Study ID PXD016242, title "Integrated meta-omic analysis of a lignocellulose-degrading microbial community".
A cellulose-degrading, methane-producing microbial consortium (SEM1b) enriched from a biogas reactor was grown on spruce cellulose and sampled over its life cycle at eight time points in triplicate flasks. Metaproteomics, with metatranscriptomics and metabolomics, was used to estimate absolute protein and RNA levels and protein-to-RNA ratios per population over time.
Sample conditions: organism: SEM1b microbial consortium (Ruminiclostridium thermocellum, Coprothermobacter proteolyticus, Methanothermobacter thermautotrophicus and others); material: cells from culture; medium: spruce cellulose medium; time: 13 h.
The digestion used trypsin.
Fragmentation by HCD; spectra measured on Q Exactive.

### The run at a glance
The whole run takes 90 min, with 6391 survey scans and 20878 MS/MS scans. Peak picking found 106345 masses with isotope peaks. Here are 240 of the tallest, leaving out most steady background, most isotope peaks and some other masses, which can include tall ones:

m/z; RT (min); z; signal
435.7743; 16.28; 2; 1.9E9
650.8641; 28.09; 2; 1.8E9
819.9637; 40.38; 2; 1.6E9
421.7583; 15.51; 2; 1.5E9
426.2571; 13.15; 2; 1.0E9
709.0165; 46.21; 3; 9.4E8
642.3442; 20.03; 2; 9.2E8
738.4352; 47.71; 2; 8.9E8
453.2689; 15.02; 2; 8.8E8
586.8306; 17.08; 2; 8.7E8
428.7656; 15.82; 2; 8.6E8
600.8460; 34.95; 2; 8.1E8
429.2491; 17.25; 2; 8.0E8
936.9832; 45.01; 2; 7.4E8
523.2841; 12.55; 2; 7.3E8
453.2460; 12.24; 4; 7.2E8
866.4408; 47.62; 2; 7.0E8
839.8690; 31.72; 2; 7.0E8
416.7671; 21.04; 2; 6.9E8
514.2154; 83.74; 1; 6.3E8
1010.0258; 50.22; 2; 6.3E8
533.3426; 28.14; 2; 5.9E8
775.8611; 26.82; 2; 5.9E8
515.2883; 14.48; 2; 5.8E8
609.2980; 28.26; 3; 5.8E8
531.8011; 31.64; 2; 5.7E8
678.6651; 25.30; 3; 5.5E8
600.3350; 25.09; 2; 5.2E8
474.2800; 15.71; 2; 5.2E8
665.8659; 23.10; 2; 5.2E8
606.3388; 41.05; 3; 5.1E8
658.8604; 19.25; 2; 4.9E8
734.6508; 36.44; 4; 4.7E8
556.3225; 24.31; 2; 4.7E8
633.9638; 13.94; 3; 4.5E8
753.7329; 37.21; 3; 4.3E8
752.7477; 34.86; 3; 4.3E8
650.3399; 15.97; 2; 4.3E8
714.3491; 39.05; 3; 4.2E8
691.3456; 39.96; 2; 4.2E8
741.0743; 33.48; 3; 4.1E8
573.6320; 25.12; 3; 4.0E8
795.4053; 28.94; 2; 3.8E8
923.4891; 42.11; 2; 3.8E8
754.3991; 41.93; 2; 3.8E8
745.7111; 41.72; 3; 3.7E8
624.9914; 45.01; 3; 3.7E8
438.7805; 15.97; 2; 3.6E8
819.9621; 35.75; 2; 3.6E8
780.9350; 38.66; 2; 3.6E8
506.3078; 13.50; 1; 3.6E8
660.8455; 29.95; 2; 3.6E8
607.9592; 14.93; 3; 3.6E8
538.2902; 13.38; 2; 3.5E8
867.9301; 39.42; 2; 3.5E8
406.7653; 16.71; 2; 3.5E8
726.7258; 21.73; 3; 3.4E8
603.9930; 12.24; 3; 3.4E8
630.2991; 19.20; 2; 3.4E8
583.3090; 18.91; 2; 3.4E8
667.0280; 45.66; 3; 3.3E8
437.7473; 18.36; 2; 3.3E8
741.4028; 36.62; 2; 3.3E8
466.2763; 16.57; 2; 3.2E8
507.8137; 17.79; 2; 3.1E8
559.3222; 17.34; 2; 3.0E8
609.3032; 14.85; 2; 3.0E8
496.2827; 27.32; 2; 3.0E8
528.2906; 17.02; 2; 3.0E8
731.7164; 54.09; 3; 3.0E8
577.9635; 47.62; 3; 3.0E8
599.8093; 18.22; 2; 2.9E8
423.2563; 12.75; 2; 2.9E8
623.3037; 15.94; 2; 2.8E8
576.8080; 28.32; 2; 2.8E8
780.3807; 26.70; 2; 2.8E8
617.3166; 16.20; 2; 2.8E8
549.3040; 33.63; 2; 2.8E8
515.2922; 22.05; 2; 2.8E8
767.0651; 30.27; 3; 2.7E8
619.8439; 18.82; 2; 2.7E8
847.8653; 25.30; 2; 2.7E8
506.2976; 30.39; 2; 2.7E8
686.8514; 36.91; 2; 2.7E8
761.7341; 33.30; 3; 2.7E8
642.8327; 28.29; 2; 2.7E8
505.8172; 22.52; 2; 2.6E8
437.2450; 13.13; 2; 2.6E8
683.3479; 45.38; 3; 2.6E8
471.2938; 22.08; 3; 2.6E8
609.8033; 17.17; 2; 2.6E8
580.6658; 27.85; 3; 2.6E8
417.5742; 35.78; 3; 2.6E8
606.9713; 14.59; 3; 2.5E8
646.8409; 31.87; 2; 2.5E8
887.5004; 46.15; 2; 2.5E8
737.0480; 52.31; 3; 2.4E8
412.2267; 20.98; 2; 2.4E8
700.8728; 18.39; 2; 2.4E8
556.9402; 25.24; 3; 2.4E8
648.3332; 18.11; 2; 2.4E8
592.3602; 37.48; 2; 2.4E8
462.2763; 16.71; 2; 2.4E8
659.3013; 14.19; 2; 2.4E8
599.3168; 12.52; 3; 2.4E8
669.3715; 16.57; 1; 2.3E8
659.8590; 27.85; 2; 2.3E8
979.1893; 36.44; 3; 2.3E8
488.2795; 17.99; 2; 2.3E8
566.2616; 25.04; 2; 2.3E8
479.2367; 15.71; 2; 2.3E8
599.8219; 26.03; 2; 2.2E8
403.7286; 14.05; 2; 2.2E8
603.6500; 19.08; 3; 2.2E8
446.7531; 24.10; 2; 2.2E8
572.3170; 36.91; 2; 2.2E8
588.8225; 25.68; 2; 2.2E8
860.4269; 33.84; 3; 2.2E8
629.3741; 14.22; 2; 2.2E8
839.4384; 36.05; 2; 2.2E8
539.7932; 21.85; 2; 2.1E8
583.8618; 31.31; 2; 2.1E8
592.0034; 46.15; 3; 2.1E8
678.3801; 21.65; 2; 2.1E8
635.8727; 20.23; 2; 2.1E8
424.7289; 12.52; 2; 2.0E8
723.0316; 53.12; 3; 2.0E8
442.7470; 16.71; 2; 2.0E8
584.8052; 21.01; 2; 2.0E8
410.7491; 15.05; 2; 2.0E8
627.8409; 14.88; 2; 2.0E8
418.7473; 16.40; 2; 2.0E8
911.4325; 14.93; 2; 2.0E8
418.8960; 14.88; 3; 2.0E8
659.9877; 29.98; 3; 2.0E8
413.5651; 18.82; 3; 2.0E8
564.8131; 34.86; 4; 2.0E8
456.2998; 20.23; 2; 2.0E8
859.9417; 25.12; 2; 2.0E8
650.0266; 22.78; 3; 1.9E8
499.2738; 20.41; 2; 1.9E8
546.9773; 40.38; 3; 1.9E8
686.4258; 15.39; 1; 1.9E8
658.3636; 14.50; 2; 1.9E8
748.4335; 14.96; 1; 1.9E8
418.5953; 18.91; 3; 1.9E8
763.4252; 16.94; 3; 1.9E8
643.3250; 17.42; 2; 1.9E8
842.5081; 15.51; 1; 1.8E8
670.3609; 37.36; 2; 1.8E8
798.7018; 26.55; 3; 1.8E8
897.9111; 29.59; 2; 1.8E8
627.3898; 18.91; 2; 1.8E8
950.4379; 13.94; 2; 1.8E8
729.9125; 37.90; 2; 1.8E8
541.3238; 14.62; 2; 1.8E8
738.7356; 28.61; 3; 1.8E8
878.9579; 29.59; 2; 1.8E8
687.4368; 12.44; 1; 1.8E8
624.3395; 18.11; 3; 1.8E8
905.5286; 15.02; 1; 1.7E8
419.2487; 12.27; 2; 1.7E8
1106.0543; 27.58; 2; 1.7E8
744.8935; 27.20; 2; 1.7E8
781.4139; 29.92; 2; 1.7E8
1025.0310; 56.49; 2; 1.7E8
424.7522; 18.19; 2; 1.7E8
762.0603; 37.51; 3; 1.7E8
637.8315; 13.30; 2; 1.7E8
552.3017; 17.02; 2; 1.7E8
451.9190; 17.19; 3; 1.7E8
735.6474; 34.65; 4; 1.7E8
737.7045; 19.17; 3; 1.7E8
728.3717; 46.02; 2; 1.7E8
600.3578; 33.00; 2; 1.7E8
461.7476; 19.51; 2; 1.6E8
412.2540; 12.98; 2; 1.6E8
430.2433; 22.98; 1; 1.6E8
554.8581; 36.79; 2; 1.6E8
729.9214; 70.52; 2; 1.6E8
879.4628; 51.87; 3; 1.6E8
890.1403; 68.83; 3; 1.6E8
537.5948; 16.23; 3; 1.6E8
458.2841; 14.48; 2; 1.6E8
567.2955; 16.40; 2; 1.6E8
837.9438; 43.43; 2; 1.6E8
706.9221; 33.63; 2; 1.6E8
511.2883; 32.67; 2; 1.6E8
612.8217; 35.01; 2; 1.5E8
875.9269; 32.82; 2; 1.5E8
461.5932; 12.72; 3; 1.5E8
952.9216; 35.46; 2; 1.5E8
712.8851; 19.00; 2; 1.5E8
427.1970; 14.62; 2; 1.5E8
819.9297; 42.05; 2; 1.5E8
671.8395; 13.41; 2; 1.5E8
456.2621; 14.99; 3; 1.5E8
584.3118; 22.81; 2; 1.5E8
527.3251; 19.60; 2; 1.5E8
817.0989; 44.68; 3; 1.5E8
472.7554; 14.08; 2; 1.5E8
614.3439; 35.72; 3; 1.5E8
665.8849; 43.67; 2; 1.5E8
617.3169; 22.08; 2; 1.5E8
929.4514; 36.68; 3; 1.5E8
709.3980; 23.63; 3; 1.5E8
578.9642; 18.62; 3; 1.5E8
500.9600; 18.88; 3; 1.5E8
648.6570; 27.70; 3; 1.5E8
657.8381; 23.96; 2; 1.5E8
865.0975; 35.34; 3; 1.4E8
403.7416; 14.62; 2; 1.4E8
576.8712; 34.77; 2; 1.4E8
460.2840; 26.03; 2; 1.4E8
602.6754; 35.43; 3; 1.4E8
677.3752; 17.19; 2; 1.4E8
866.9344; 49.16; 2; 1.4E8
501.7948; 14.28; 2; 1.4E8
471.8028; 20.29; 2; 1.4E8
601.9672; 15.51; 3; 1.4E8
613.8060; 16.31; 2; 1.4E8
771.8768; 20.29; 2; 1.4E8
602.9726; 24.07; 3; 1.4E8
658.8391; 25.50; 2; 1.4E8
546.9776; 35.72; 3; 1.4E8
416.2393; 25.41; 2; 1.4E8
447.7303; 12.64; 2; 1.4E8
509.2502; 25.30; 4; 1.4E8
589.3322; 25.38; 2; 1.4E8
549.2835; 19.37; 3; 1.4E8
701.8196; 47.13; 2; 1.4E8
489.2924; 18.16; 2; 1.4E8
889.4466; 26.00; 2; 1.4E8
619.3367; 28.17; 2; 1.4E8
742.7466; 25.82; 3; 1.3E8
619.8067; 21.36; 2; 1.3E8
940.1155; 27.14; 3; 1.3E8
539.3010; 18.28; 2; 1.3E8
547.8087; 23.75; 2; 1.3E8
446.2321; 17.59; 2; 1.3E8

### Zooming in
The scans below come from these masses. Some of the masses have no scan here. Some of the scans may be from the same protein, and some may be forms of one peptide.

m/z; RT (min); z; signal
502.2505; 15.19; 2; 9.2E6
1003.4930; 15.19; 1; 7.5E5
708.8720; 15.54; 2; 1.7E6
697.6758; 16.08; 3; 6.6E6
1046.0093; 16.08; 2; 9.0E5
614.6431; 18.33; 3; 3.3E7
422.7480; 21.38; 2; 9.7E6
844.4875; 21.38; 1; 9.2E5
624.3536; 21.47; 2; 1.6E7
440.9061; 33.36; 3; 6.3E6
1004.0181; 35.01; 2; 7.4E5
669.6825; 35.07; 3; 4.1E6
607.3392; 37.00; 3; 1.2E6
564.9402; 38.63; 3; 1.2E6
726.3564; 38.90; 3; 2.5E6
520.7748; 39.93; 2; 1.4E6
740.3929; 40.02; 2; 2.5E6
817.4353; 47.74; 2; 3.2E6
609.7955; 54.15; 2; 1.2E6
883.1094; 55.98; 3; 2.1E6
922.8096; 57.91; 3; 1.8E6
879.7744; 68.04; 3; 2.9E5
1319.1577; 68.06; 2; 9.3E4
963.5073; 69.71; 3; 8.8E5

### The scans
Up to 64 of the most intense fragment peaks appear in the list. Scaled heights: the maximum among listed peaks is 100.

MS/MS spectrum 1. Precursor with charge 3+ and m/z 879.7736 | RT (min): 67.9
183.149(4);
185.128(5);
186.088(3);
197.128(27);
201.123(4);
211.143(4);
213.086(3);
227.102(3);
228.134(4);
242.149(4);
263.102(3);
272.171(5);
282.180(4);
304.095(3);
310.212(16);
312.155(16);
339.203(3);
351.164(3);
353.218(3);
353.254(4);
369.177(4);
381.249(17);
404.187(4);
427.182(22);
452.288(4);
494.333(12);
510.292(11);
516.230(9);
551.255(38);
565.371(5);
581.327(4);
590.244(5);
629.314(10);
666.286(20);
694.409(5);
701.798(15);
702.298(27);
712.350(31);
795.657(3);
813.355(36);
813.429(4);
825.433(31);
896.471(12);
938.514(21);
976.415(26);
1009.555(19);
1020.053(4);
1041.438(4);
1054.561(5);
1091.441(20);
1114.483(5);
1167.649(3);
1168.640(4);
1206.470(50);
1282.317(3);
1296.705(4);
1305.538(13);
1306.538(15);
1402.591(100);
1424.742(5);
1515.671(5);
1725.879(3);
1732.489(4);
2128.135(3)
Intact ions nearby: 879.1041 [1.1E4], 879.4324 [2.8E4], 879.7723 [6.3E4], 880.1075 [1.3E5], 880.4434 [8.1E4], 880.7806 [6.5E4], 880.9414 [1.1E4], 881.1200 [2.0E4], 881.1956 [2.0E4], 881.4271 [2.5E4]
Interpretation: ALPVLAESDLIIPVDDYFDFNDR 0.99
From: Extracellular solute-binding protein family 1 (Cthe_1046, A3DE99, Acetivibrio thermocellus)
Peak labels:
- y11, 1402.591
- y9, 1206.470
- y4, 551.255
- y6, 813.355
- internal-PV, 197.128
- y7, 976.415
- internal-PVDD, 427.182
- y5, 666.286
- y8, 1091.441
- b10, 1009.555
- b4, 381.249
- internal-LPV, 310.212
- internal-PVD, 312.155
- y11^2+, 701.798
- y10 iso1, 1306.538
- y10, 1305.538
- b5, 494.333
- b9, 896.471
- internal-PVLAE, 510.292
- b7, 694.409
- y12, 1515.671
- b2, 185.128
- b6, 565.371
- internal-PVDDY, 590.244
- a4, 353.254
- internal-LP, 211.143
- y3, 404.187
- b3, 282.180
- internal-LP-CO, 183.149
- internal-FD, 263.102

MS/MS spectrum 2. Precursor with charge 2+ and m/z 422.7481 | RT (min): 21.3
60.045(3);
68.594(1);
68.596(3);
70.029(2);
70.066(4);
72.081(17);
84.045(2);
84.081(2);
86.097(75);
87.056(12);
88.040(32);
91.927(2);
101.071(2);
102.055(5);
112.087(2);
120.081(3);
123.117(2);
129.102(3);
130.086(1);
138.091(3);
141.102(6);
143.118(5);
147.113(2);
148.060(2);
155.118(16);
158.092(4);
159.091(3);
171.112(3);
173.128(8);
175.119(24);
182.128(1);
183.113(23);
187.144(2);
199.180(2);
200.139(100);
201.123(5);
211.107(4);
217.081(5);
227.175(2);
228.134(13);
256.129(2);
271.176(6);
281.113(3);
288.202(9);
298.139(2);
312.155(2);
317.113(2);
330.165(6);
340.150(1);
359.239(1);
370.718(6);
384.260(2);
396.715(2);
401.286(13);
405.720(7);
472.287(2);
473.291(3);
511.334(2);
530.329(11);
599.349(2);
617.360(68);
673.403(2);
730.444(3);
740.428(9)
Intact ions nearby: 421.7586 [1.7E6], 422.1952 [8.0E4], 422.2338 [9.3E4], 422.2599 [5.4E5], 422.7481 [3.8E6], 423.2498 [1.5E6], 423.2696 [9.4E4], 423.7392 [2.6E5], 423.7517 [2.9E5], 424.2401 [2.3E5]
Interpretation: NLSELLR 0.99
From: AAA domain-containing protein (Cthe_3191, A3DKA7, Acetivibrio thermocellus)
Peak labels:
- a2, 200.139
- immonium L/I, 86.097
- y5, 617.360
- y1, 175.119
- internal-LS-H2O, 183.113
- b2, 228.134
- y3, 401.286
- a1, 87.056
- y4, 530.329
- y2, 288.202
- internal-LS-CO, 173.128
- internal-LSE, 330.165
- y2-NH3, 271.176
- internal-SE, 217.081
- internal-LS, 201.123
- immonium E, 102.055
- b2-NH3, 211.107
- y1-NH3, 158.092
- immonium S, 60.045
- y6, 730.444
- y5-H2O, 599.349
- immonium E-H2O, 84.045
- y3-NH3, 384.260
- immonium R-NH3, 112.087
- internal-LSE-H2O, 312.155
- internal-LL-CO, 199.180
- b3-NH3, 298.139
- internal-LL, 227.175

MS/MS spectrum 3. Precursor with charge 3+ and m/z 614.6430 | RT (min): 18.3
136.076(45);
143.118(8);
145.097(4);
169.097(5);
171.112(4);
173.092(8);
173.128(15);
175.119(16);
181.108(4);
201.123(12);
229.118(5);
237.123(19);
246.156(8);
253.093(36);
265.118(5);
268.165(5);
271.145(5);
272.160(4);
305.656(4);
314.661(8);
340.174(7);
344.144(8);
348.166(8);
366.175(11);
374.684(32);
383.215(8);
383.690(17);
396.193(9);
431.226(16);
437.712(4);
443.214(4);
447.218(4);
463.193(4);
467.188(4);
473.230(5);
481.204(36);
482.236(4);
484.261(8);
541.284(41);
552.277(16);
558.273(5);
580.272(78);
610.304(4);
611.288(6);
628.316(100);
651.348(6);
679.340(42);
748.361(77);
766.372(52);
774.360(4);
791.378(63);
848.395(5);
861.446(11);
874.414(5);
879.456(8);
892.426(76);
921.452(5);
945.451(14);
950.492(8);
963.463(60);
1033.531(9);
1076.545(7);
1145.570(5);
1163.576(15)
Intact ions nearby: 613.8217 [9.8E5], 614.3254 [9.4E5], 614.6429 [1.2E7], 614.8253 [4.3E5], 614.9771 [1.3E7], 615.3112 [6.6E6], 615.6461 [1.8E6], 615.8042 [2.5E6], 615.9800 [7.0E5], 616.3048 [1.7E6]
Interpretation: none found

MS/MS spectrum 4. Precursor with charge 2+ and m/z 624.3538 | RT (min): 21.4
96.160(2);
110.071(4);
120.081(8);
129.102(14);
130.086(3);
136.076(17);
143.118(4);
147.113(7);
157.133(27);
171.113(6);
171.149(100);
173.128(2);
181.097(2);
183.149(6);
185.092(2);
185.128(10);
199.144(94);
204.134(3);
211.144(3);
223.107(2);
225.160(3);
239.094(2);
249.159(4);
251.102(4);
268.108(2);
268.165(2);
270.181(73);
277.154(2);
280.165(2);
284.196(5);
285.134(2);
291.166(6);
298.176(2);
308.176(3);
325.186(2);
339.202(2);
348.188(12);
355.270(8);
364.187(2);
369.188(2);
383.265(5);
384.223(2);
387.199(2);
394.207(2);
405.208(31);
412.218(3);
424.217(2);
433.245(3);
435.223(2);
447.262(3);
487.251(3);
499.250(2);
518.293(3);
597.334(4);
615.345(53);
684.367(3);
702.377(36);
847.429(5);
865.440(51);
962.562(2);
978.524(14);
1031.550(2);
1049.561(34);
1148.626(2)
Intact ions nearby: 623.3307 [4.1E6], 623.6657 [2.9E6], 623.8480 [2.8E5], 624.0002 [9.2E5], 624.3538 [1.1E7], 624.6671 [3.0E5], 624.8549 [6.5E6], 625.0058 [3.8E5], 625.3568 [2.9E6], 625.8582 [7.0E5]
Interpretation: VVAIYSPIGGSGK 0.99
From: AAA domain-containing protein (Cthe_3191, A3DKA7, Acetivibrio thermocellus)
Peak labels:
- a2, 171.149
- b2, 199.144
- b3, 270.181
- y7, 615.345
- y9, 865.440
- y8, 702.377
- y11, 1049.561
- y5, 405.208
- internal-AI-CO, 157.133
- immonium Y, 136.076
- y1-H2O, 129.102
- y10, 978.524
- y4, 348.188
- internal-AI, 185.128
- a4, 355.270
- y1, 147.113
- internal-PI-CO, 183.149
- internal-VA, 171.113
- y3, 291.166
- y9-H2O, 847.429
- internal-VAI, 284.196
- b4, 383.265
- y7-H2O, 597.334
- internal-YS, 251.102
- internal-VA-CO, 143.118
- internal-IY-CO, 249.159
- y7^2+, 308.176
- y2, 204.134
- y8-H2O, 684.367
- internal-PIGGS, 412.218
- y6, 518.293
- y1-NH3, 130.086
- internal-VAIY, 447.262
- internal-PI, 211.144
- internal-YS-CO, 223.107
- y12, 1148.626
- internal-SPI-H2O, 280.165
- y11-H2O, 1031.550
- internal-SP, 185.092
- internal-IY, 277.154
- y5-H2O, 387.199
- internal-SPI, 298.176
- internal-AIYS, 435.223
- internal-PIG, 268.165
- internal-PIGG, 325.186
- y9-H2O^2+, 424.217
- internal-IYS, 364.187

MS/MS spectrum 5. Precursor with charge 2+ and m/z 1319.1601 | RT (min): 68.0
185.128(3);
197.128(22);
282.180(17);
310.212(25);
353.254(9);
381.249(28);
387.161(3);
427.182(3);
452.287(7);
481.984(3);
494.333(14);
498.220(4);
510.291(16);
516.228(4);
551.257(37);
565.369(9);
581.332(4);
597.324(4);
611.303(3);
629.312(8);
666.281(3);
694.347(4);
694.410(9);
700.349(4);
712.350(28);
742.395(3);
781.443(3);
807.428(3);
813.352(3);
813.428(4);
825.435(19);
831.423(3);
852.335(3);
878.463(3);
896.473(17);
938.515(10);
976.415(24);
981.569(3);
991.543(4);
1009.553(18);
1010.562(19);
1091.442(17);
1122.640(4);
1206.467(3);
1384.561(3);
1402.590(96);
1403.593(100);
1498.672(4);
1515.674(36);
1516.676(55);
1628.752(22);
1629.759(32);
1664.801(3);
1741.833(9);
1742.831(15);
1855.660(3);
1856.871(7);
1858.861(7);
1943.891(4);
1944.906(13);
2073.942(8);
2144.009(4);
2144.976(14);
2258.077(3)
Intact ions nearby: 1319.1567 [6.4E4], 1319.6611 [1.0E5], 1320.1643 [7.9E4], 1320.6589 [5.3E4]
The same neutral mass as scan 1, in a different charge state and at about the same time. Shared peaks include that scan's y4, y5, y6, y7, y8, y9, y11 and y12.
Interpretation: ALPVLAESDLIIPVDDYFDFNDR 0.99
From: Extracellular solute-binding protein family 1 (Cthe_1046, A3DE99, Acetivibrio thermocellus)
Peak labels:
- y11 iso1, 1403.593
- y11, 1402.590
- y12 iso1, 1516.676
- y4, 551.257
- y12, 1515.674
- y13 iso1, 1629.759
- b4, 381.249
- internal-LPV, 310.212
- y7, 976.415
- internal-PV, 197.128
- y13, 1628.752
- b10 iso1, 1010.562
- b10, 1009.553
- y8, 1091.442
- b9, 896.473
- b3, 282.180
- internal-PVLAE, 510.291
- y14 iso1, 1742.831
- b5, 494.333
- b7, 694.410
- y14, 1741.833
- a4, 353.254
- b6, 565.369
- y15, 1856.871
- b11, 1122.640
- b10-H2O, 991.543
- internal-PVLAES, 597.324
- y16, 1943.891
- internal-PVDD, 427.182
- b9-H2O, 878.463
- b8, 781.443
- y5, 666.281
- b2, 185.128
- y3-NH3, 387.161
- y9, 1206.467
- y6, 813.352

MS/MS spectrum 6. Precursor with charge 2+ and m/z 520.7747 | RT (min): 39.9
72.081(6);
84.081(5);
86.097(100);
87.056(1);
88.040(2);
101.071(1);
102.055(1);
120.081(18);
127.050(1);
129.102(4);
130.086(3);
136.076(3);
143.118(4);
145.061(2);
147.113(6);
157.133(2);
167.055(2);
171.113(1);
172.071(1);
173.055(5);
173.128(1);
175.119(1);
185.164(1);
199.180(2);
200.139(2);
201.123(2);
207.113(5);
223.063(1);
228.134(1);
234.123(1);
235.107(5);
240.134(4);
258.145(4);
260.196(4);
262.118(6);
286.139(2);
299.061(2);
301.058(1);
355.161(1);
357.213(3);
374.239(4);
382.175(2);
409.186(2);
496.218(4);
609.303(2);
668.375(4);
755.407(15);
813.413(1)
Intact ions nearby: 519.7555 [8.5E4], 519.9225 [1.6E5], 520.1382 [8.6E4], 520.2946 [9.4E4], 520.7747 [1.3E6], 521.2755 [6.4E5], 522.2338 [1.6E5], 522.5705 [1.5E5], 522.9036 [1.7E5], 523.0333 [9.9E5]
Interpretation: no reliable match

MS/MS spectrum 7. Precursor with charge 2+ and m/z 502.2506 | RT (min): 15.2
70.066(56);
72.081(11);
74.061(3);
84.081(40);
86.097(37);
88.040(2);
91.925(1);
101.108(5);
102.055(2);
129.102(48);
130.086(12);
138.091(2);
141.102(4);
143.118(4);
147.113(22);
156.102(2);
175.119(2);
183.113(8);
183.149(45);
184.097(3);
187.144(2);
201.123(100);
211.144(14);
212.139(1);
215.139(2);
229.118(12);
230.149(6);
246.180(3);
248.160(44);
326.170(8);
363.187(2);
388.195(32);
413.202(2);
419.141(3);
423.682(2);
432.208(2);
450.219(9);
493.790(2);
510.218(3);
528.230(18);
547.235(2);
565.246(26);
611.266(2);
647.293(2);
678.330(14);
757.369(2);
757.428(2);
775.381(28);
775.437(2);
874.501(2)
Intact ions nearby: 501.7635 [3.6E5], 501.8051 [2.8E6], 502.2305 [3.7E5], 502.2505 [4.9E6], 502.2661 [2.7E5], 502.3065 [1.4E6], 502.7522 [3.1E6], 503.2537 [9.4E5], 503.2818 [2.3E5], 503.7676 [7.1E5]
Interpretation: DLPIDSDTK 0.99
From: AAA domain-containing protein (Cthe_3191, A3DKA7, Acetivibrio thermocellus)
Peak labels:
- a2, 201.123
- immonium P, 70.066
- y1-H2O, 129.102
- internal-LP-CO, 183.149
- y2, 248.160
- immonium K-NH3, 84.081
- immonium L/I, 86.097
- y7^2+, 388.195
- y7, 775.381
- y5, 565.246
- y1, 147.113
- internal-PIDSD, 528.230
- internal-LP, 211.144
- y6, 678.330
- b2, 229.118
- y1-NH3, 130.086
- y4, 450.219
- b3, 326.170
- y2-H2O, 230.149
- immonium K, 101.108
- immonium T, 74.061
- internal-DSDT, 419.141
- y7-H2O, 757.369
- a1, 88.040
- y5-H2O, 547.235
- internal-PIDS, 413.202
- y3, 363.187
- y4-H2O, 432.208

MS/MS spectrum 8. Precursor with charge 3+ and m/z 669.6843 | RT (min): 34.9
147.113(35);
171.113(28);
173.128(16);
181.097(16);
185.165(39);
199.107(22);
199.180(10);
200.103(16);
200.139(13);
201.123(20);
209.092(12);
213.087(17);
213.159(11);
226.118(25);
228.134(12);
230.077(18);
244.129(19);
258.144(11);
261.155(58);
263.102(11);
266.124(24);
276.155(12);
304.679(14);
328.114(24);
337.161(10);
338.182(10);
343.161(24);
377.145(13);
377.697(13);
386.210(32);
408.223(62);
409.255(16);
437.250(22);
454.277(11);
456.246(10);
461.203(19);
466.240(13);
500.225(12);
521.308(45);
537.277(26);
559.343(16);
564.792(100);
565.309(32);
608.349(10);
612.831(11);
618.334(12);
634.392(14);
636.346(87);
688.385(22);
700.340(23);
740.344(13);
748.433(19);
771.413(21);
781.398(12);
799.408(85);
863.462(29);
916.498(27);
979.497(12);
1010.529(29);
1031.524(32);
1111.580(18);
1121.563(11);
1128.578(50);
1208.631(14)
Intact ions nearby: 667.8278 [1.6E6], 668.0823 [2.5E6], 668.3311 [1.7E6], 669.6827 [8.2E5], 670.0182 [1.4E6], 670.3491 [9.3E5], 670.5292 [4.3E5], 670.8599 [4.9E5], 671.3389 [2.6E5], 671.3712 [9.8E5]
Interpretation: VSLHQAYPTFDNLLFNK 0.99
From: Extracellular solute-binding protein family 1 (Cthe_1046, A3DE99, Acetivibrio thermocellus)
Peak labels:
- b6, 636.346
- b7, 799.408
- y3, 408.223
- y2, 261.155
- y4, 521.308
- y1, 147.113
- b5, 565.309
- y7, 863.462
- y8, 1010.529
- internal-DNL, 343.161
- b4, 437.250
- a7, 771.413
- y2-NH3, 244.129
- y6, 748.433
- internal-PTFD, 461.203
- y9, 1111.580
- a4, 409.255
- y5, 634.392
- y10, 1208.631
- internal-SLHQ, 466.240
- internal-FDN, 377.145
- internal-HQAY, 500.225
- b6-H2O, 618.334
- b9-H2O, 979.497
- b7-H2O, 781.398
- internal-HQA, 337.161
- internal-DNLL, 456.246
- a6, 608.349
- internal-SLH, 338.182

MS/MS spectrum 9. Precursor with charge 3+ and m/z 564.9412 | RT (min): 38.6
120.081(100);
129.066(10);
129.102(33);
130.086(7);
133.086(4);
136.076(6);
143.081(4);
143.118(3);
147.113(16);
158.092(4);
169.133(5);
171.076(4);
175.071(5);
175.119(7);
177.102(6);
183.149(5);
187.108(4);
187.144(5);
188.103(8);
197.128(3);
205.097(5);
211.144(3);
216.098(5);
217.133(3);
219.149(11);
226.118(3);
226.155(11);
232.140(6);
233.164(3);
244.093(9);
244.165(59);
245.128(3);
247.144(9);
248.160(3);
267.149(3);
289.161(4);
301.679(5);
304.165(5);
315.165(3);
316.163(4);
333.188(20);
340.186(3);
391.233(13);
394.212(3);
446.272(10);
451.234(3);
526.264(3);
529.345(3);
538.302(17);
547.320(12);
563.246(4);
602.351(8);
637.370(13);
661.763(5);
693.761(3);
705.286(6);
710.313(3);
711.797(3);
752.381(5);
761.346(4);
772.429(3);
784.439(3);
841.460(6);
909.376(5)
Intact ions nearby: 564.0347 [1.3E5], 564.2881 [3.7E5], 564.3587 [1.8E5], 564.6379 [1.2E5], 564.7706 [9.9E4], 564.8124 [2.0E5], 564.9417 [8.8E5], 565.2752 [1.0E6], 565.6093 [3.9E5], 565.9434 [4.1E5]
Interpretation: NTMKDDFGFVFFPK 0.99
From: Extracellular solute-binding protein family 1 (Cthe_1046, A3DE99, Acetivibrio thermocellus)
Peak labels:
- immonium F, 120.081
- y2, 244.165
- y1-H2O, 129.102
- y4, 538.302
- y1, 147.113
- y5, 637.370
- y3, 391.233
- internal-FV-CO, 219.149
- y2-H2O, 226.155
- internal-FV, 247.144
- a2, 188.103
- y1-NH3, 130.086
- y7, 841.460
- internal-FG-CO, 177.102
- b6, 705.286
- b8, 909.376
- internal-FG, 205.097
- internal-GFV, 304.165
- b2, 216.098
- y6, 784.439
- internal-FVF, 394.212
- internal-FP, 245.128
- internal-FGFV, 451.234
- internal-FP-CO, 217.133

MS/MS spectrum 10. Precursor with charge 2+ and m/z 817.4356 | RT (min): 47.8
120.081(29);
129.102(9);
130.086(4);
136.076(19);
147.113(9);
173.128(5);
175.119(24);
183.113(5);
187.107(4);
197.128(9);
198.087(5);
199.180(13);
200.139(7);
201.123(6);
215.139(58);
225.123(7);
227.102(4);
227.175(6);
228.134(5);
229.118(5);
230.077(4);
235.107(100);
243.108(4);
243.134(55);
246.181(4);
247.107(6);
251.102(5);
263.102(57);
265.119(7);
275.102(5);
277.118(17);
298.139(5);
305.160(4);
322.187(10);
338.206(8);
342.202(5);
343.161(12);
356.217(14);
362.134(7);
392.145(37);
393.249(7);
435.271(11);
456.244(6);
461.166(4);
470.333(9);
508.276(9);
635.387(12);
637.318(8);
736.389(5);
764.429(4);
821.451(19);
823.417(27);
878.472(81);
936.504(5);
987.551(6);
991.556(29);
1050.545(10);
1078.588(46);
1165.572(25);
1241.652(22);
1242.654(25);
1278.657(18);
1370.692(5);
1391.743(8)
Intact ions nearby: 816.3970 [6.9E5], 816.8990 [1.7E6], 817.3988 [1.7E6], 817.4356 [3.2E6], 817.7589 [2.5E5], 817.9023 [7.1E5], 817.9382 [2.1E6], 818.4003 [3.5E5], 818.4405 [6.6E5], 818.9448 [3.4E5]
Interpretation: EIIIDNISVEDFVK 0.99
From: Extracellular solute-binding protein family 1 (Cthe_1046, A3DE99, Acetivibrio thermocellus)
Peak labels:
- a2, 215.139
- b2, 243.134
- internal-EDF, 392.145
- immonium F, 120.081
- y7, 823.417
- y10, 1165.572
- y11, 1278.657
- b3, 356.217
- internal-IDN, 343.161
- y9, 1050.545
- y1, 147.113
- y4, 508.276
- y1-H2O, 129.102
- y5, 637.318
- b3-H2O, 338.206
- y12, 1391.743
- y3, 393.249
- b2-H2O, 225.123
- internal-IIDN, 456.244
- y6, 736.389
- y8, 936.504
- b12-H2O, 1370.692
- internal-IID, 342.202
- y1-NH3, 130.086
- y2, 246.181

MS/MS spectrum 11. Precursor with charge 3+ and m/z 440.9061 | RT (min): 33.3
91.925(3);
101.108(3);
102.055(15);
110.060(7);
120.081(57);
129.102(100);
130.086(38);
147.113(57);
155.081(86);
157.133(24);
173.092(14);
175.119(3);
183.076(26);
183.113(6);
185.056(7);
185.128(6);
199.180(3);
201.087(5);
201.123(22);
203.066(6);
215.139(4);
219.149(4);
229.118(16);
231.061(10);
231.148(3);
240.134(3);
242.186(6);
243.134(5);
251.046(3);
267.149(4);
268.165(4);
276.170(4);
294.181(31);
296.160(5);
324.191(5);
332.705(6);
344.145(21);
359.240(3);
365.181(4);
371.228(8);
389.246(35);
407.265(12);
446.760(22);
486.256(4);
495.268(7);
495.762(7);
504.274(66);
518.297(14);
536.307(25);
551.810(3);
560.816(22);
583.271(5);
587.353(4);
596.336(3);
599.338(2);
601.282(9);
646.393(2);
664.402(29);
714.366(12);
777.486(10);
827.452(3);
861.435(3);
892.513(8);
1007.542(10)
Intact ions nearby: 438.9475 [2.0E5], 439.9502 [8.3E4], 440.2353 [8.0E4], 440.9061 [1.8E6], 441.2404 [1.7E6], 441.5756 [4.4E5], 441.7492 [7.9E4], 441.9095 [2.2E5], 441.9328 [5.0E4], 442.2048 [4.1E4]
Interpretation: no peptide assigned

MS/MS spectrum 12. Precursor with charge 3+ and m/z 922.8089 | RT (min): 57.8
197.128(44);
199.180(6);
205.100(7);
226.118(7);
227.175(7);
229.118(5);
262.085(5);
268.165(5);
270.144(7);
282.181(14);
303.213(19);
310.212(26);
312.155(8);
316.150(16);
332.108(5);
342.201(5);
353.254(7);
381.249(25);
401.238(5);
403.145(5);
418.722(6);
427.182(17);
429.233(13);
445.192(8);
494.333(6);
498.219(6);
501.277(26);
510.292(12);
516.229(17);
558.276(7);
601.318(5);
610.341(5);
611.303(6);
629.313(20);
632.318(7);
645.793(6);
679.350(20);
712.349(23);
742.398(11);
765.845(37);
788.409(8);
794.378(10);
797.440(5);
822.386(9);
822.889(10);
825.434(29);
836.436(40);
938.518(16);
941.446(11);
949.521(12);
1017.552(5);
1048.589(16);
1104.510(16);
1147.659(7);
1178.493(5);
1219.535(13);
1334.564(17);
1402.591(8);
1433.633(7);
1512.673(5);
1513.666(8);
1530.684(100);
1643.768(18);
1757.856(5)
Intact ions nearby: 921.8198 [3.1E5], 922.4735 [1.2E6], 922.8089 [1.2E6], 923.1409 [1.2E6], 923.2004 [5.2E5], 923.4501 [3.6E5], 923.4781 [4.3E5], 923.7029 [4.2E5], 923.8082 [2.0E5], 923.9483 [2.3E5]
Interpretation: ALPVLAESDLIIPVDDYFDFNDRK at M+1 0.99
From: Extracellular solute-binding protein family 1 (Cthe_1046, A3DE99, Acetivibrio thermocellus)
Peak labels:
- y12, 1530.684
- y12^2+, 765.845
- internal-LPV, 310.212
- b4, 381.249
- y5, 679.350
- y2, 303.213
- y13, 1643.768
- y10, 1334.564
- internal-PVDD, 427.182
- internal-SDL, 316.150
- y8, 1104.510
- b3, 282.181
- internal-SDLI, 429.233
- y9, 1219.535
- internal-PVLAE, 510.292
- y7, 941.446
- y6, 794.378
- y13^2+ iso1, 822.889
- y13^2+, 822.386
- y12-NH3, 1513.666
- internal-ESDL, 445.192
- internal-PVD, 312.155
- a4, 353.254
- y11, 1433.633
- b5, 494.333
- internal-DLI, 342.201
- internal-ESD, 332.108
- y12-H2O, 1512.673
- internal-AESD, 403.145

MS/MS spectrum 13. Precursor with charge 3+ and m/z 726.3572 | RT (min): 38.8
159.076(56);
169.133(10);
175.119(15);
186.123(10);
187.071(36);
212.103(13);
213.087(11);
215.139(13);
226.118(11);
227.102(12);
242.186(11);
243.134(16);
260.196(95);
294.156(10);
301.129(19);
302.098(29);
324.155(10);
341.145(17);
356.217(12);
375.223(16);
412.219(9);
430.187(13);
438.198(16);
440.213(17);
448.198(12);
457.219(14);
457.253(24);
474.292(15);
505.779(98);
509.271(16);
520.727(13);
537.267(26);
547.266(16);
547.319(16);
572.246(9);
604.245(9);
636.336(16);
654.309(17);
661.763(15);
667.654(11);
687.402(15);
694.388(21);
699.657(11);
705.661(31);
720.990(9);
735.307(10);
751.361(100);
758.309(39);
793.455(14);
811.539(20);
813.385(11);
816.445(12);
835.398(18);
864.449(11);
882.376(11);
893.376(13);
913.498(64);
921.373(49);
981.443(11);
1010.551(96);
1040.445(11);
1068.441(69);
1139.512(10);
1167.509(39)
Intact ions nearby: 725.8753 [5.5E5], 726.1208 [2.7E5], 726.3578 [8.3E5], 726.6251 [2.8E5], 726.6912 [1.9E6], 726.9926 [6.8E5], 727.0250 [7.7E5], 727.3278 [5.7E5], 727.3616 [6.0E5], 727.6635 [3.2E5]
Interpretation: DADYGVHYFVPPENVVDLK 0.99
From: AAA domain-containing protein (Cthe_3191, A3DKA7, Acetivibrio thermocellus)
Peak labels:
- y9^2+, 505.779
- y9, 1010.551
- y2, 260.196
- b9, 1068.441
- y8, 913.498
- a2, 159.076
- b8, 921.373
- b10, 1167.509
- b7, 758.309
- b2, 187.071
- b3, 302.098
- internal-PPENV, 537.267
- y8^2+, 457.253
- internal-HY, 301.129
- internal-PENV, 440.213
- internal-PENVVD, 654.309
- internal-PEN, 341.145
- internal-VHYF, 547.266
- y3, 375.223
- internal-PPEN, 438.198
- internal-PPENVV, 636.336
- y4, 474.292
- y6, 687.402
- internal-YGVH, 457.219
- a8, 893.376
- y7, 816.445
- internal-HYF, 448.198
- internal-PE, 227.102
- y2-H2O, 242.186
- a9, 1040.445
- internal-PPE, 324.155
- internal-GVH, 294.156
- a10, 1139.512

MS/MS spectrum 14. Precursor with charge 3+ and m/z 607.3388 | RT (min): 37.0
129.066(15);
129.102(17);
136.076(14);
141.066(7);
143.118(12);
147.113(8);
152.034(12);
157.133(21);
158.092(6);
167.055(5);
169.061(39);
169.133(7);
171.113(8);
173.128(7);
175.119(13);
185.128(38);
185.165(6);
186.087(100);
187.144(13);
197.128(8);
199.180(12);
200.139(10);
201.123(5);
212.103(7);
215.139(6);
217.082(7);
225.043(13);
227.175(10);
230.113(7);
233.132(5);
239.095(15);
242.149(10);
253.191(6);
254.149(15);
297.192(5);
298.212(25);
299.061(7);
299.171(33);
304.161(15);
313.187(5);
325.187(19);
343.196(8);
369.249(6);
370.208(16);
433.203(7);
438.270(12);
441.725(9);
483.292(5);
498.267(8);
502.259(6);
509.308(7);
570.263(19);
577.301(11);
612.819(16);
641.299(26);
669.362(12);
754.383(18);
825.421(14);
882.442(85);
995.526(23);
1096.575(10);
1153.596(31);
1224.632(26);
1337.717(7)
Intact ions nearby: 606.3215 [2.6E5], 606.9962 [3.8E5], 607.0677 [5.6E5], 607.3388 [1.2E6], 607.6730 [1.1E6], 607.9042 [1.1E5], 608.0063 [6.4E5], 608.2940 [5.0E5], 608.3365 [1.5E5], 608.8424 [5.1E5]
Interpretation: GQIAILAGTIGALAHEER 0.99
From: Periplasmic binding protein domain-containing protein (Cthe_2446, A3DI69, Acetivibrio thermocellus)
Peak labels:
- b2, 186.087
- y8, 882.442
- b2-NH3, 169.061
- internal-IA, 185.128
- b3, 299.171
- y11, 1153.596
- y5, 641.299
- y12, 1224.632
- internal-IAI, 298.212
- y9, 995.526
- internal-IA-CO, 157.133
- y4, 570.263
- y6, 754.383
- b4, 370.208
- y12^2+, 612.819
- internal-AG, 129.066
- y2, 304.161
- y7, 825.421
- internal-TI-CO, 187.144
- y1, 175.119
- y13^2+, 669.362
- internal-IL-CO, 199.180
- internal-IG-CO, 143.118
- y11^2+, 577.301
- internal-QI, 242.149
- internal-IL, 227.175
- y10, 1096.575
- y8^2+, 441.725
- internal-IG, 171.113
- y9^2+, 498.267
- internal-LAGT, 343.196
- internal-TI-H2O, 197.128
- y3, 433.203
- internal-AGT-H2O, 212.103
- internal-AGT, 230.113
- y13, 1337.717
- internal-AILA, 369.249
- internal-TI, 215.139
- a2, 158.092
- b5, 483.292
- internal-QIA, 313.187

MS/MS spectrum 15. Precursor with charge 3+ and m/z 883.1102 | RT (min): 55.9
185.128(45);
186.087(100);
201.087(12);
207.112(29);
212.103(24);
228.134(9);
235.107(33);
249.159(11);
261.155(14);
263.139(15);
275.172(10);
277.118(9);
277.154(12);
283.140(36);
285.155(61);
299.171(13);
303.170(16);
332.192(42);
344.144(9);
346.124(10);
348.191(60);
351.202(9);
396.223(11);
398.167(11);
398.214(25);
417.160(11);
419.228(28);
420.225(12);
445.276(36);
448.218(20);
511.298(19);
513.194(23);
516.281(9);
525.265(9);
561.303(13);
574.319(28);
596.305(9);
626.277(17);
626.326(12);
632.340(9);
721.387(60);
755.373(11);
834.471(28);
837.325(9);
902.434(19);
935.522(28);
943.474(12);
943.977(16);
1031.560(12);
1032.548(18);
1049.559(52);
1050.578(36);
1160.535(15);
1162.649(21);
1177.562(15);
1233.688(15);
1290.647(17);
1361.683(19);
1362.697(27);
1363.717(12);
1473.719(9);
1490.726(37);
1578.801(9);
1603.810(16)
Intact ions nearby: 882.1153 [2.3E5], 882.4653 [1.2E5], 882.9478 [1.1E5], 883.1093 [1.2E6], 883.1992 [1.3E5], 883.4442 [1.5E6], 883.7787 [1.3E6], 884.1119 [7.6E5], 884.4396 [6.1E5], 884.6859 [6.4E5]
Interpretation: AIYALDDPNAIEALQFFEDLHNK 0.99
From: Extracellular solute-binding protein family 1 (Cthe_1046, A3DE99, Acetivibrio thermocellus)
Peak labels:
- b3, 348.191
- b2, 185.128
- y12, 1490.726
- internal-PNA, 283.140
- b4, 419.228
- y11 iso1, 1362.697
- y3, 398.214
- y4, 511.298
- y7, 902.434
- y11, 1361.683
- y10, 1290.647
- y16^2+ iso1, 943.977
- y13, 1603.810
- y9-NH3, 1160.535
- y9, 1177.562
- y2, 261.155
- internal-NAI, 299.171
- y16^2+, 943.474
- y5, 626.326
- internal-PNAI, 396.223
- internal-DPNA, 398.167
- y6, 755.373
- internal-LDD, 344.144
- internal-PNAIE, 525.265
- internal-PNAIEA, 596.305

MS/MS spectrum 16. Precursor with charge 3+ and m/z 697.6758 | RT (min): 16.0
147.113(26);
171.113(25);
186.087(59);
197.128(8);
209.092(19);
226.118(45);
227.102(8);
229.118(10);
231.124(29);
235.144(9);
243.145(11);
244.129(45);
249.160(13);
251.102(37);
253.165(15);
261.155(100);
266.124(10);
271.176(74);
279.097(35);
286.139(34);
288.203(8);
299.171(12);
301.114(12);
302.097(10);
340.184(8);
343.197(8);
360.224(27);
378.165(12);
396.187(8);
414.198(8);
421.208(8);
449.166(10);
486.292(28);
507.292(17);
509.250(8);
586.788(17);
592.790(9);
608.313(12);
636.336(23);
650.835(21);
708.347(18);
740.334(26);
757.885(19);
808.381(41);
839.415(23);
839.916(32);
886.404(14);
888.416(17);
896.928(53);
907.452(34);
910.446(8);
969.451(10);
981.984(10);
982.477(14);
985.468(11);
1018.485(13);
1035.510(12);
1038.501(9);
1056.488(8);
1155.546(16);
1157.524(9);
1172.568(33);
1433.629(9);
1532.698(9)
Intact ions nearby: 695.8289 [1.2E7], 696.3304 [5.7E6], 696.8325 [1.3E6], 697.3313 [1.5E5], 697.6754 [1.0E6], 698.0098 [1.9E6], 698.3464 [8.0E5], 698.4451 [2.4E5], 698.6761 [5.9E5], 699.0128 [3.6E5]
Interpretation: GAGIDYVDKHQVGDEFVNK 0.99
From: AAA domain-containing protein (Cthe_3191, A3DKA7, Acetivibrio thermocellus)
Peak labels:
- y2, 261.155
- a4, 271.176
- b3, 186.087
- y15^2+, 896.928
- y2-NH3, 244.129
- y7, 808.381
- internal-DY-CO, 251.102
- internal-DY, 279.097
- y8, 907.452
- internal-GID, 286.139
- y10, 1172.568
- y14^2+ iso1, 839.916
- y3, 360.224
- y1, 147.113
- internal-GI, 171.113
- y5, 636.336
- y14^2+, 839.415
- y11^2+, 650.835
- y13^2+, 757.885
- y12^2+, 708.347
- y4, 507.292
- y10^2+, 586.788
- y15-NH3^2+, 888.416
- y10-NH3, 1155.546
- y17^2+ iso1, 982.477
- y9-NH3, 1018.485
- y9, 1035.510
- b4, 299.171
- internal-DYV, 378.165
- y2-H2O, 243.145
- internal-ID, 229.118
- internal-GDEF, 449.166
- internal-HQ, 266.124
- internal-GDE, 302.097
- y17^2+, 981.984
- b10-H2O, 1038.501
- b11^2+, 592.790
- y9-H2O^2+, 509.250
- b5, 414.198
- b5-H2O, 396.187
- y3-NH3, 343.197

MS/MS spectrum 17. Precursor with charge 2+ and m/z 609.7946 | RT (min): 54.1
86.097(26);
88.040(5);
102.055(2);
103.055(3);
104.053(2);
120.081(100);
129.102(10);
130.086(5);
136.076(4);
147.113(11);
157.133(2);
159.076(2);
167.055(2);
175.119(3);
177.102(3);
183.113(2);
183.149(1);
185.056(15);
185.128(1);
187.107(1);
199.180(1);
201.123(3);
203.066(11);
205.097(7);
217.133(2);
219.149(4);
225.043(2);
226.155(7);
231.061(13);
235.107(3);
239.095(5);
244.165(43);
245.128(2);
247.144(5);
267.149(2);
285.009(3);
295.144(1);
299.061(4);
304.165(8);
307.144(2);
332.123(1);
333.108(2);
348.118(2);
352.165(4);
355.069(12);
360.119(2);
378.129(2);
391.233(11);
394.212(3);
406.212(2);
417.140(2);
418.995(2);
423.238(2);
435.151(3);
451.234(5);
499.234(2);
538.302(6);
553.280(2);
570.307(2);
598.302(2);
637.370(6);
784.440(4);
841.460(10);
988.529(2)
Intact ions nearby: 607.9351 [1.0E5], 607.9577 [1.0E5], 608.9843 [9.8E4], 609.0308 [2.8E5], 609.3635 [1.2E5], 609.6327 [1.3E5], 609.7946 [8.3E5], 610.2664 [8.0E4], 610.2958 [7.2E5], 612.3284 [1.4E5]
Against scan 9, the neutral mass is about 474.23 Da lighter. The peaks in common include scan 9's y1, y2, y3, y4, y5, y6 and y7. Shifted by that mass: scan 9's b6 to 231.061 (b2 here), b8 to 435.151 (b4 here).
Interpretation: DDFGFVFFPK 0.99
From: Extracellular solute-binding protein family 1 (Cthe_1046, A3DE99, Acetivibrio thermocellus)
Peak labels:
- immonium F, 120.081
- y2, 244.165
- b2, 231.061
- a2, 203.066
- y3, 391.233
- y1, 147.113
- y1-H2O, 129.102
- y7, 841.460
- internal-GFV, 304.165
- internal-FG, 205.097
- y2-H2O, 226.155
- y4, 538.302
- y5, 637.370
- internal-FV, 247.144
- a1, 88.040
- y1-NH3, 130.086
- internal-FGFV, 451.234
- internal-FGF, 352.165
- y6, 784.440
- internal-FV-CO, 219.149
- internal-FG-CO, 177.102
- b4, 435.151
- internal-FVF, 394.212
- b3, 378.129
- y8, 988.529
- internal-FF-CO, 267.149
- internal-FP, 245.128
- internal-FP-CO, 217.133
- b3-H2O, 360.119
- b4-H2O, 417.140
- internal-FF, 295.144

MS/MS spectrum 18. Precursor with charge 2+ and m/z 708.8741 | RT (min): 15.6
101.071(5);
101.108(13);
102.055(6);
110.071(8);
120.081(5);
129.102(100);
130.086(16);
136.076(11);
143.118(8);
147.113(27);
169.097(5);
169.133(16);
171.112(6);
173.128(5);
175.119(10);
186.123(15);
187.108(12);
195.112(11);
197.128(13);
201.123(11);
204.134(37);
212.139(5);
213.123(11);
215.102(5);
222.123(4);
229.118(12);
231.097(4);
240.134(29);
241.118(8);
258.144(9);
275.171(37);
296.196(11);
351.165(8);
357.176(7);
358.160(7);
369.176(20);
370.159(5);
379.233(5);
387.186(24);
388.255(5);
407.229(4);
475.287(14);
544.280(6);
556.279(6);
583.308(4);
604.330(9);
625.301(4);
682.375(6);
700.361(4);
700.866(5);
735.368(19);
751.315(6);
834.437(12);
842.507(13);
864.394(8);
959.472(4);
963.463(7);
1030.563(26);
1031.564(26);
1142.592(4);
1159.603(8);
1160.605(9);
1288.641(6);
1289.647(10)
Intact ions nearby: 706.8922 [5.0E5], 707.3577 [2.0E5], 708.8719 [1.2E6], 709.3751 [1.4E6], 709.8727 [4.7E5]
Interpretation: KEEPVVMESIAGK 0.99
From: AAA domain-containing protein (Cthe_3191, A3DKA7, Acetivibrio thermocellus)
Peak labels:
- y1-H2O, 129.102
- y2, 204.134
- y3, 275.171
- b2-H2O, 240.134
- y1, 147.113
- y10 iso1, 1031.564
- y10, 1030.563
- b3, 387.186
- b3-H2O, 369.176
- y7, 735.368
- y1-NH3, 130.086
- internal-PV-CO, 169.133
- y2-H2O, 186.123
- y5, 475.287
- internal-PV, 197.128
- a1, 101.108
- y8, 834.437
- y2-NH3, 187.108
- internal-PVV, 296.196
- internal-SI, 201.123
- b2, 258.144
- y11 iso1, 1160.605
- y6, 604.330
- y11, 1159.603
- b2-NH3, 241.118
- immonium E, 102.055
- b6, 682.375
- internal-PVVME, 556.279
- y12, 1288.641
- y4, 388.255
- p-NH3^2+ iso1, 700.866
- internal-SI-CO, 173.128
- b3-NH3, 370.159
- p-NH3^2+, 700.361
- b5, 583.308

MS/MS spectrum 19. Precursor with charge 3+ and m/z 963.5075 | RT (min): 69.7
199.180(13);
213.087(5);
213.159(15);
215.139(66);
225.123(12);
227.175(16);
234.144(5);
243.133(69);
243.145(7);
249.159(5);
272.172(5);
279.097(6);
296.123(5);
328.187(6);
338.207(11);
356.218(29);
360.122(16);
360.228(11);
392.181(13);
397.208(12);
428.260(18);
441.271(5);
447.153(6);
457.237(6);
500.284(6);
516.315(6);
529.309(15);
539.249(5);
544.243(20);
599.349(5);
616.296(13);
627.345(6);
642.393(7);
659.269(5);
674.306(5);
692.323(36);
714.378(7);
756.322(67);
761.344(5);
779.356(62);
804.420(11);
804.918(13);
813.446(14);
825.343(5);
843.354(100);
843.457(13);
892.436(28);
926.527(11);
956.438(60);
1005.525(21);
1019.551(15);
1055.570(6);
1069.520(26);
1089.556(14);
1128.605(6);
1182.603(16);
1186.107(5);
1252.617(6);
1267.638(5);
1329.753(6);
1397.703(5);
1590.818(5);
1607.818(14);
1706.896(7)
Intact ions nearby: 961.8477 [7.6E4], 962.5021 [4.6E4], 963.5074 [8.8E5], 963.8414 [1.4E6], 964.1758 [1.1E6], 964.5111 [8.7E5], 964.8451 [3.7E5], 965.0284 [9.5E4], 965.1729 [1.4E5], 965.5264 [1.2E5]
Interpretation: ELLYDFLSGLNKVDVLLISPDM[Oxidation]YSK 0.99
From: AAA domain-containing protein (Cthe_3191, A3DKA7, Acetivibrio thermocellus)
Peak labels:
- y7, 843.354
- b2, 243.133
- y6, 756.322
- a2, 215.139
- y7-CH4SO, 779.356
- y8, 956.438
- y6-CH4SO, 692.323
- b3, 356.218
- y8-CH4SO, 892.436
- y9, 1069.520
- y9-CH4SO, 1005.525
- y4, 544.243
- internal-PDM[Oxidation], 360.122
- internal-LL, 227.175
- y10, 1182.603
- internal-VL, 213.159
- b14, 1607.818
- internal-LL-CO, 199.180
- internal-LYD, 392.181
- b5-H2O, 616.296
- b14^2+ iso1, 804.918
- b2-H2O, 225.123
- y3, 397.208
- b3-H2O, 338.207
- b14^2+, 804.420
- internal-NK, 243.145
- b15, 1706.896
- internal-SPDM[Oxidation], 447.153
- internal-NKVD, 457.237
- internal-YD, 279.097
- internal-DVL, 328.187
- y7-H2O, 825.343
- y2, 234.144
- internal-LYDF, 539.249
- internal-PD, 213.087
- internal-DVLL, 441.271
- y5, 659.269

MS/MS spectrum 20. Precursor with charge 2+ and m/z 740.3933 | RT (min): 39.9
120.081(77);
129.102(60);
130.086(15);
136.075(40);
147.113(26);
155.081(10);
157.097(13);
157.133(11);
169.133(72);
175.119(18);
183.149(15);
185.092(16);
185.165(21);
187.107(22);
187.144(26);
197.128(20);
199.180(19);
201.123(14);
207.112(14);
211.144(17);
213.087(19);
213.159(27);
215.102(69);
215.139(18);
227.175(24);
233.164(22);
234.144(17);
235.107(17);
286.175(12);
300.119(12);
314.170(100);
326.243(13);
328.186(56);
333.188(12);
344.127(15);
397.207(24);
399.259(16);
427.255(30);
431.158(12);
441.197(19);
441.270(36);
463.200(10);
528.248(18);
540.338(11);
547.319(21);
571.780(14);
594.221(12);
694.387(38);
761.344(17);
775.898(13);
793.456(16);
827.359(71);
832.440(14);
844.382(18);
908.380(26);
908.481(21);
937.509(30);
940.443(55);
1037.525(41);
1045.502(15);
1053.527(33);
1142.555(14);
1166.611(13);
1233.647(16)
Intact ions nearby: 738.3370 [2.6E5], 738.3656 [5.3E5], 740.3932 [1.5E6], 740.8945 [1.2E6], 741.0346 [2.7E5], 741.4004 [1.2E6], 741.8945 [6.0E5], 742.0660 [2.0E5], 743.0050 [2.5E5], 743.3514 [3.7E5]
Interpretation: VDVLLISPDMYSK 0.99
From: AAA domain-containing protein (Cthe_3191, A3DKA7, Acetivibrio thermocellus)
Peak labels:
- b3, 314.170
- y7, 827.359
- b2, 215.102
- y1-H2O, 129.102
- internal-DVL, 328.186
- y8, 940.443
- immonium Y, 136.075
- internal-DVLL, 441.270
- y9, 1053.527
- b4, 427.255
- y1, 147.113
- y3, 397.207
- a2, 187.107
- y4, 528.248
- y2, 234.144
- a4, 399.259
- y1-NH3, 130.086
- internal-PDM, 344.127
- internal-VLL, 326.243
- y10, 1166.611
- internal-SPD, 300.119
- a3, 286.175
- internal-PDMYS, 594.221
- internal-SPDM, 431.158
- b5, 540.338

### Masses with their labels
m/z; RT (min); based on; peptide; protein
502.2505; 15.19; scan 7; DLPIDSDTK; AAA domain-containing protein (A3DKA7)
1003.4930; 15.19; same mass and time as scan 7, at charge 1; DLPIDSDTK; AAA domain-containing protein (A3DKA7)
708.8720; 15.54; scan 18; KEEPVVMESIAGK; AAA domain-containing protein (A3DKA7)
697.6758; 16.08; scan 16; GAGIDYVDKHQVGDEFVNK; AAA domain-containing protein (A3DKA7)
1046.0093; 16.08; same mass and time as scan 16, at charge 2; GAGIDYVDKHQVGDEFVNK; AAA domain-containing protein (A3DKA7)
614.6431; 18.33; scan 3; unlabelled; -
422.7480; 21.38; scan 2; NLSELLR; AAA domain-containing protein (A3DKA7)
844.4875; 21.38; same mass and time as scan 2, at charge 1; NLSELLR; AAA domain-containing protein (A3DKA7)
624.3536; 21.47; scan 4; VVAIYSPIGGSGK; AAA domain-containing protein (A3DKA7)
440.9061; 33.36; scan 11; unlabelled; -
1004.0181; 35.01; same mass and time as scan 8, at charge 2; VSLHQAYPTFDNLLFNK; Extracellular solute-binding protein family 1 (A3DE99)
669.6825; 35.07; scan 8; VSLHQAYPTFDNLLFNK; Extracellular solute-binding protein family 1 (A3DE99)
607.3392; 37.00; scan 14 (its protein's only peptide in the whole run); GQIAILAGTIGALAHEER; Periplasmic binding protein domain-containing protein (A3DI69) (rests on one peptide)
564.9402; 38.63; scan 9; NTMKDDFGFVFFPK; Extracellular solute-binding protein family 1 (A3DE99)
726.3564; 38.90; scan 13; DADYGVHYFVPPENVVDLK; AAA domain-containing protein (A3DKA7)
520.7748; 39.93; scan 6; unlabelled; -
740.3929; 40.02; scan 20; VDVLLISPDMYSK; AAA domain-containing protein (A3DKA7)
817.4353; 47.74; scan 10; EIIIDNISVEDFVK; Extracellular solute-binding protein family 1 (A3DE99)
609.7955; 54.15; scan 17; DDFGFVFFPK; Extracellular solute-binding protein family 1 (A3DE99)
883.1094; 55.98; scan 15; AIYALDDPNAIEALQFFEDLHNK; Extracellular solute-binding protein family 1 (A3DE99)
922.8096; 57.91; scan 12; ALPVLAESDLIIPVDDYFDFNDRK at M+1; Extracellular solute-binding protein family 1 (A3DE99)
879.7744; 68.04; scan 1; ALPVLAESDLIIPVDDYFDFNDR; Extracellular solute-binding protein family 1 (A3DE99)
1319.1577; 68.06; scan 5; ALPVLAESDLIIPVDDYFDFNDR; Extracellular solute-binding protein family 1 (A3DE99)
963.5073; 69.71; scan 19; ELLYDFLSGLNKVDVLLISPDM[Oxidation]YSK; AAA domain-containing protein (A3DKA7)

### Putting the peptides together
- Scans 1, 5, 8, 9, 10, 12, 15 and 17: 7 peptides of Extracellular solute-binding protein family 1 (Cthe_1046, A3DE99, Acetivibrio thermocellus). These scans cover residues 119-142, 249-271, 311-324, 397-413 and 417-430 of its 446 residues.
- Scans 2, 4, 7, 13, 16, 18, 19 and 20: 8 peptides of AAA domain-containing protein (Cthe_3191, A3DKA7, Acetivibrio thermocellus). These scans cover residues 40-73, 86-104, 117-129, 165-177, 217-223 and 242-260 of its 406 residues.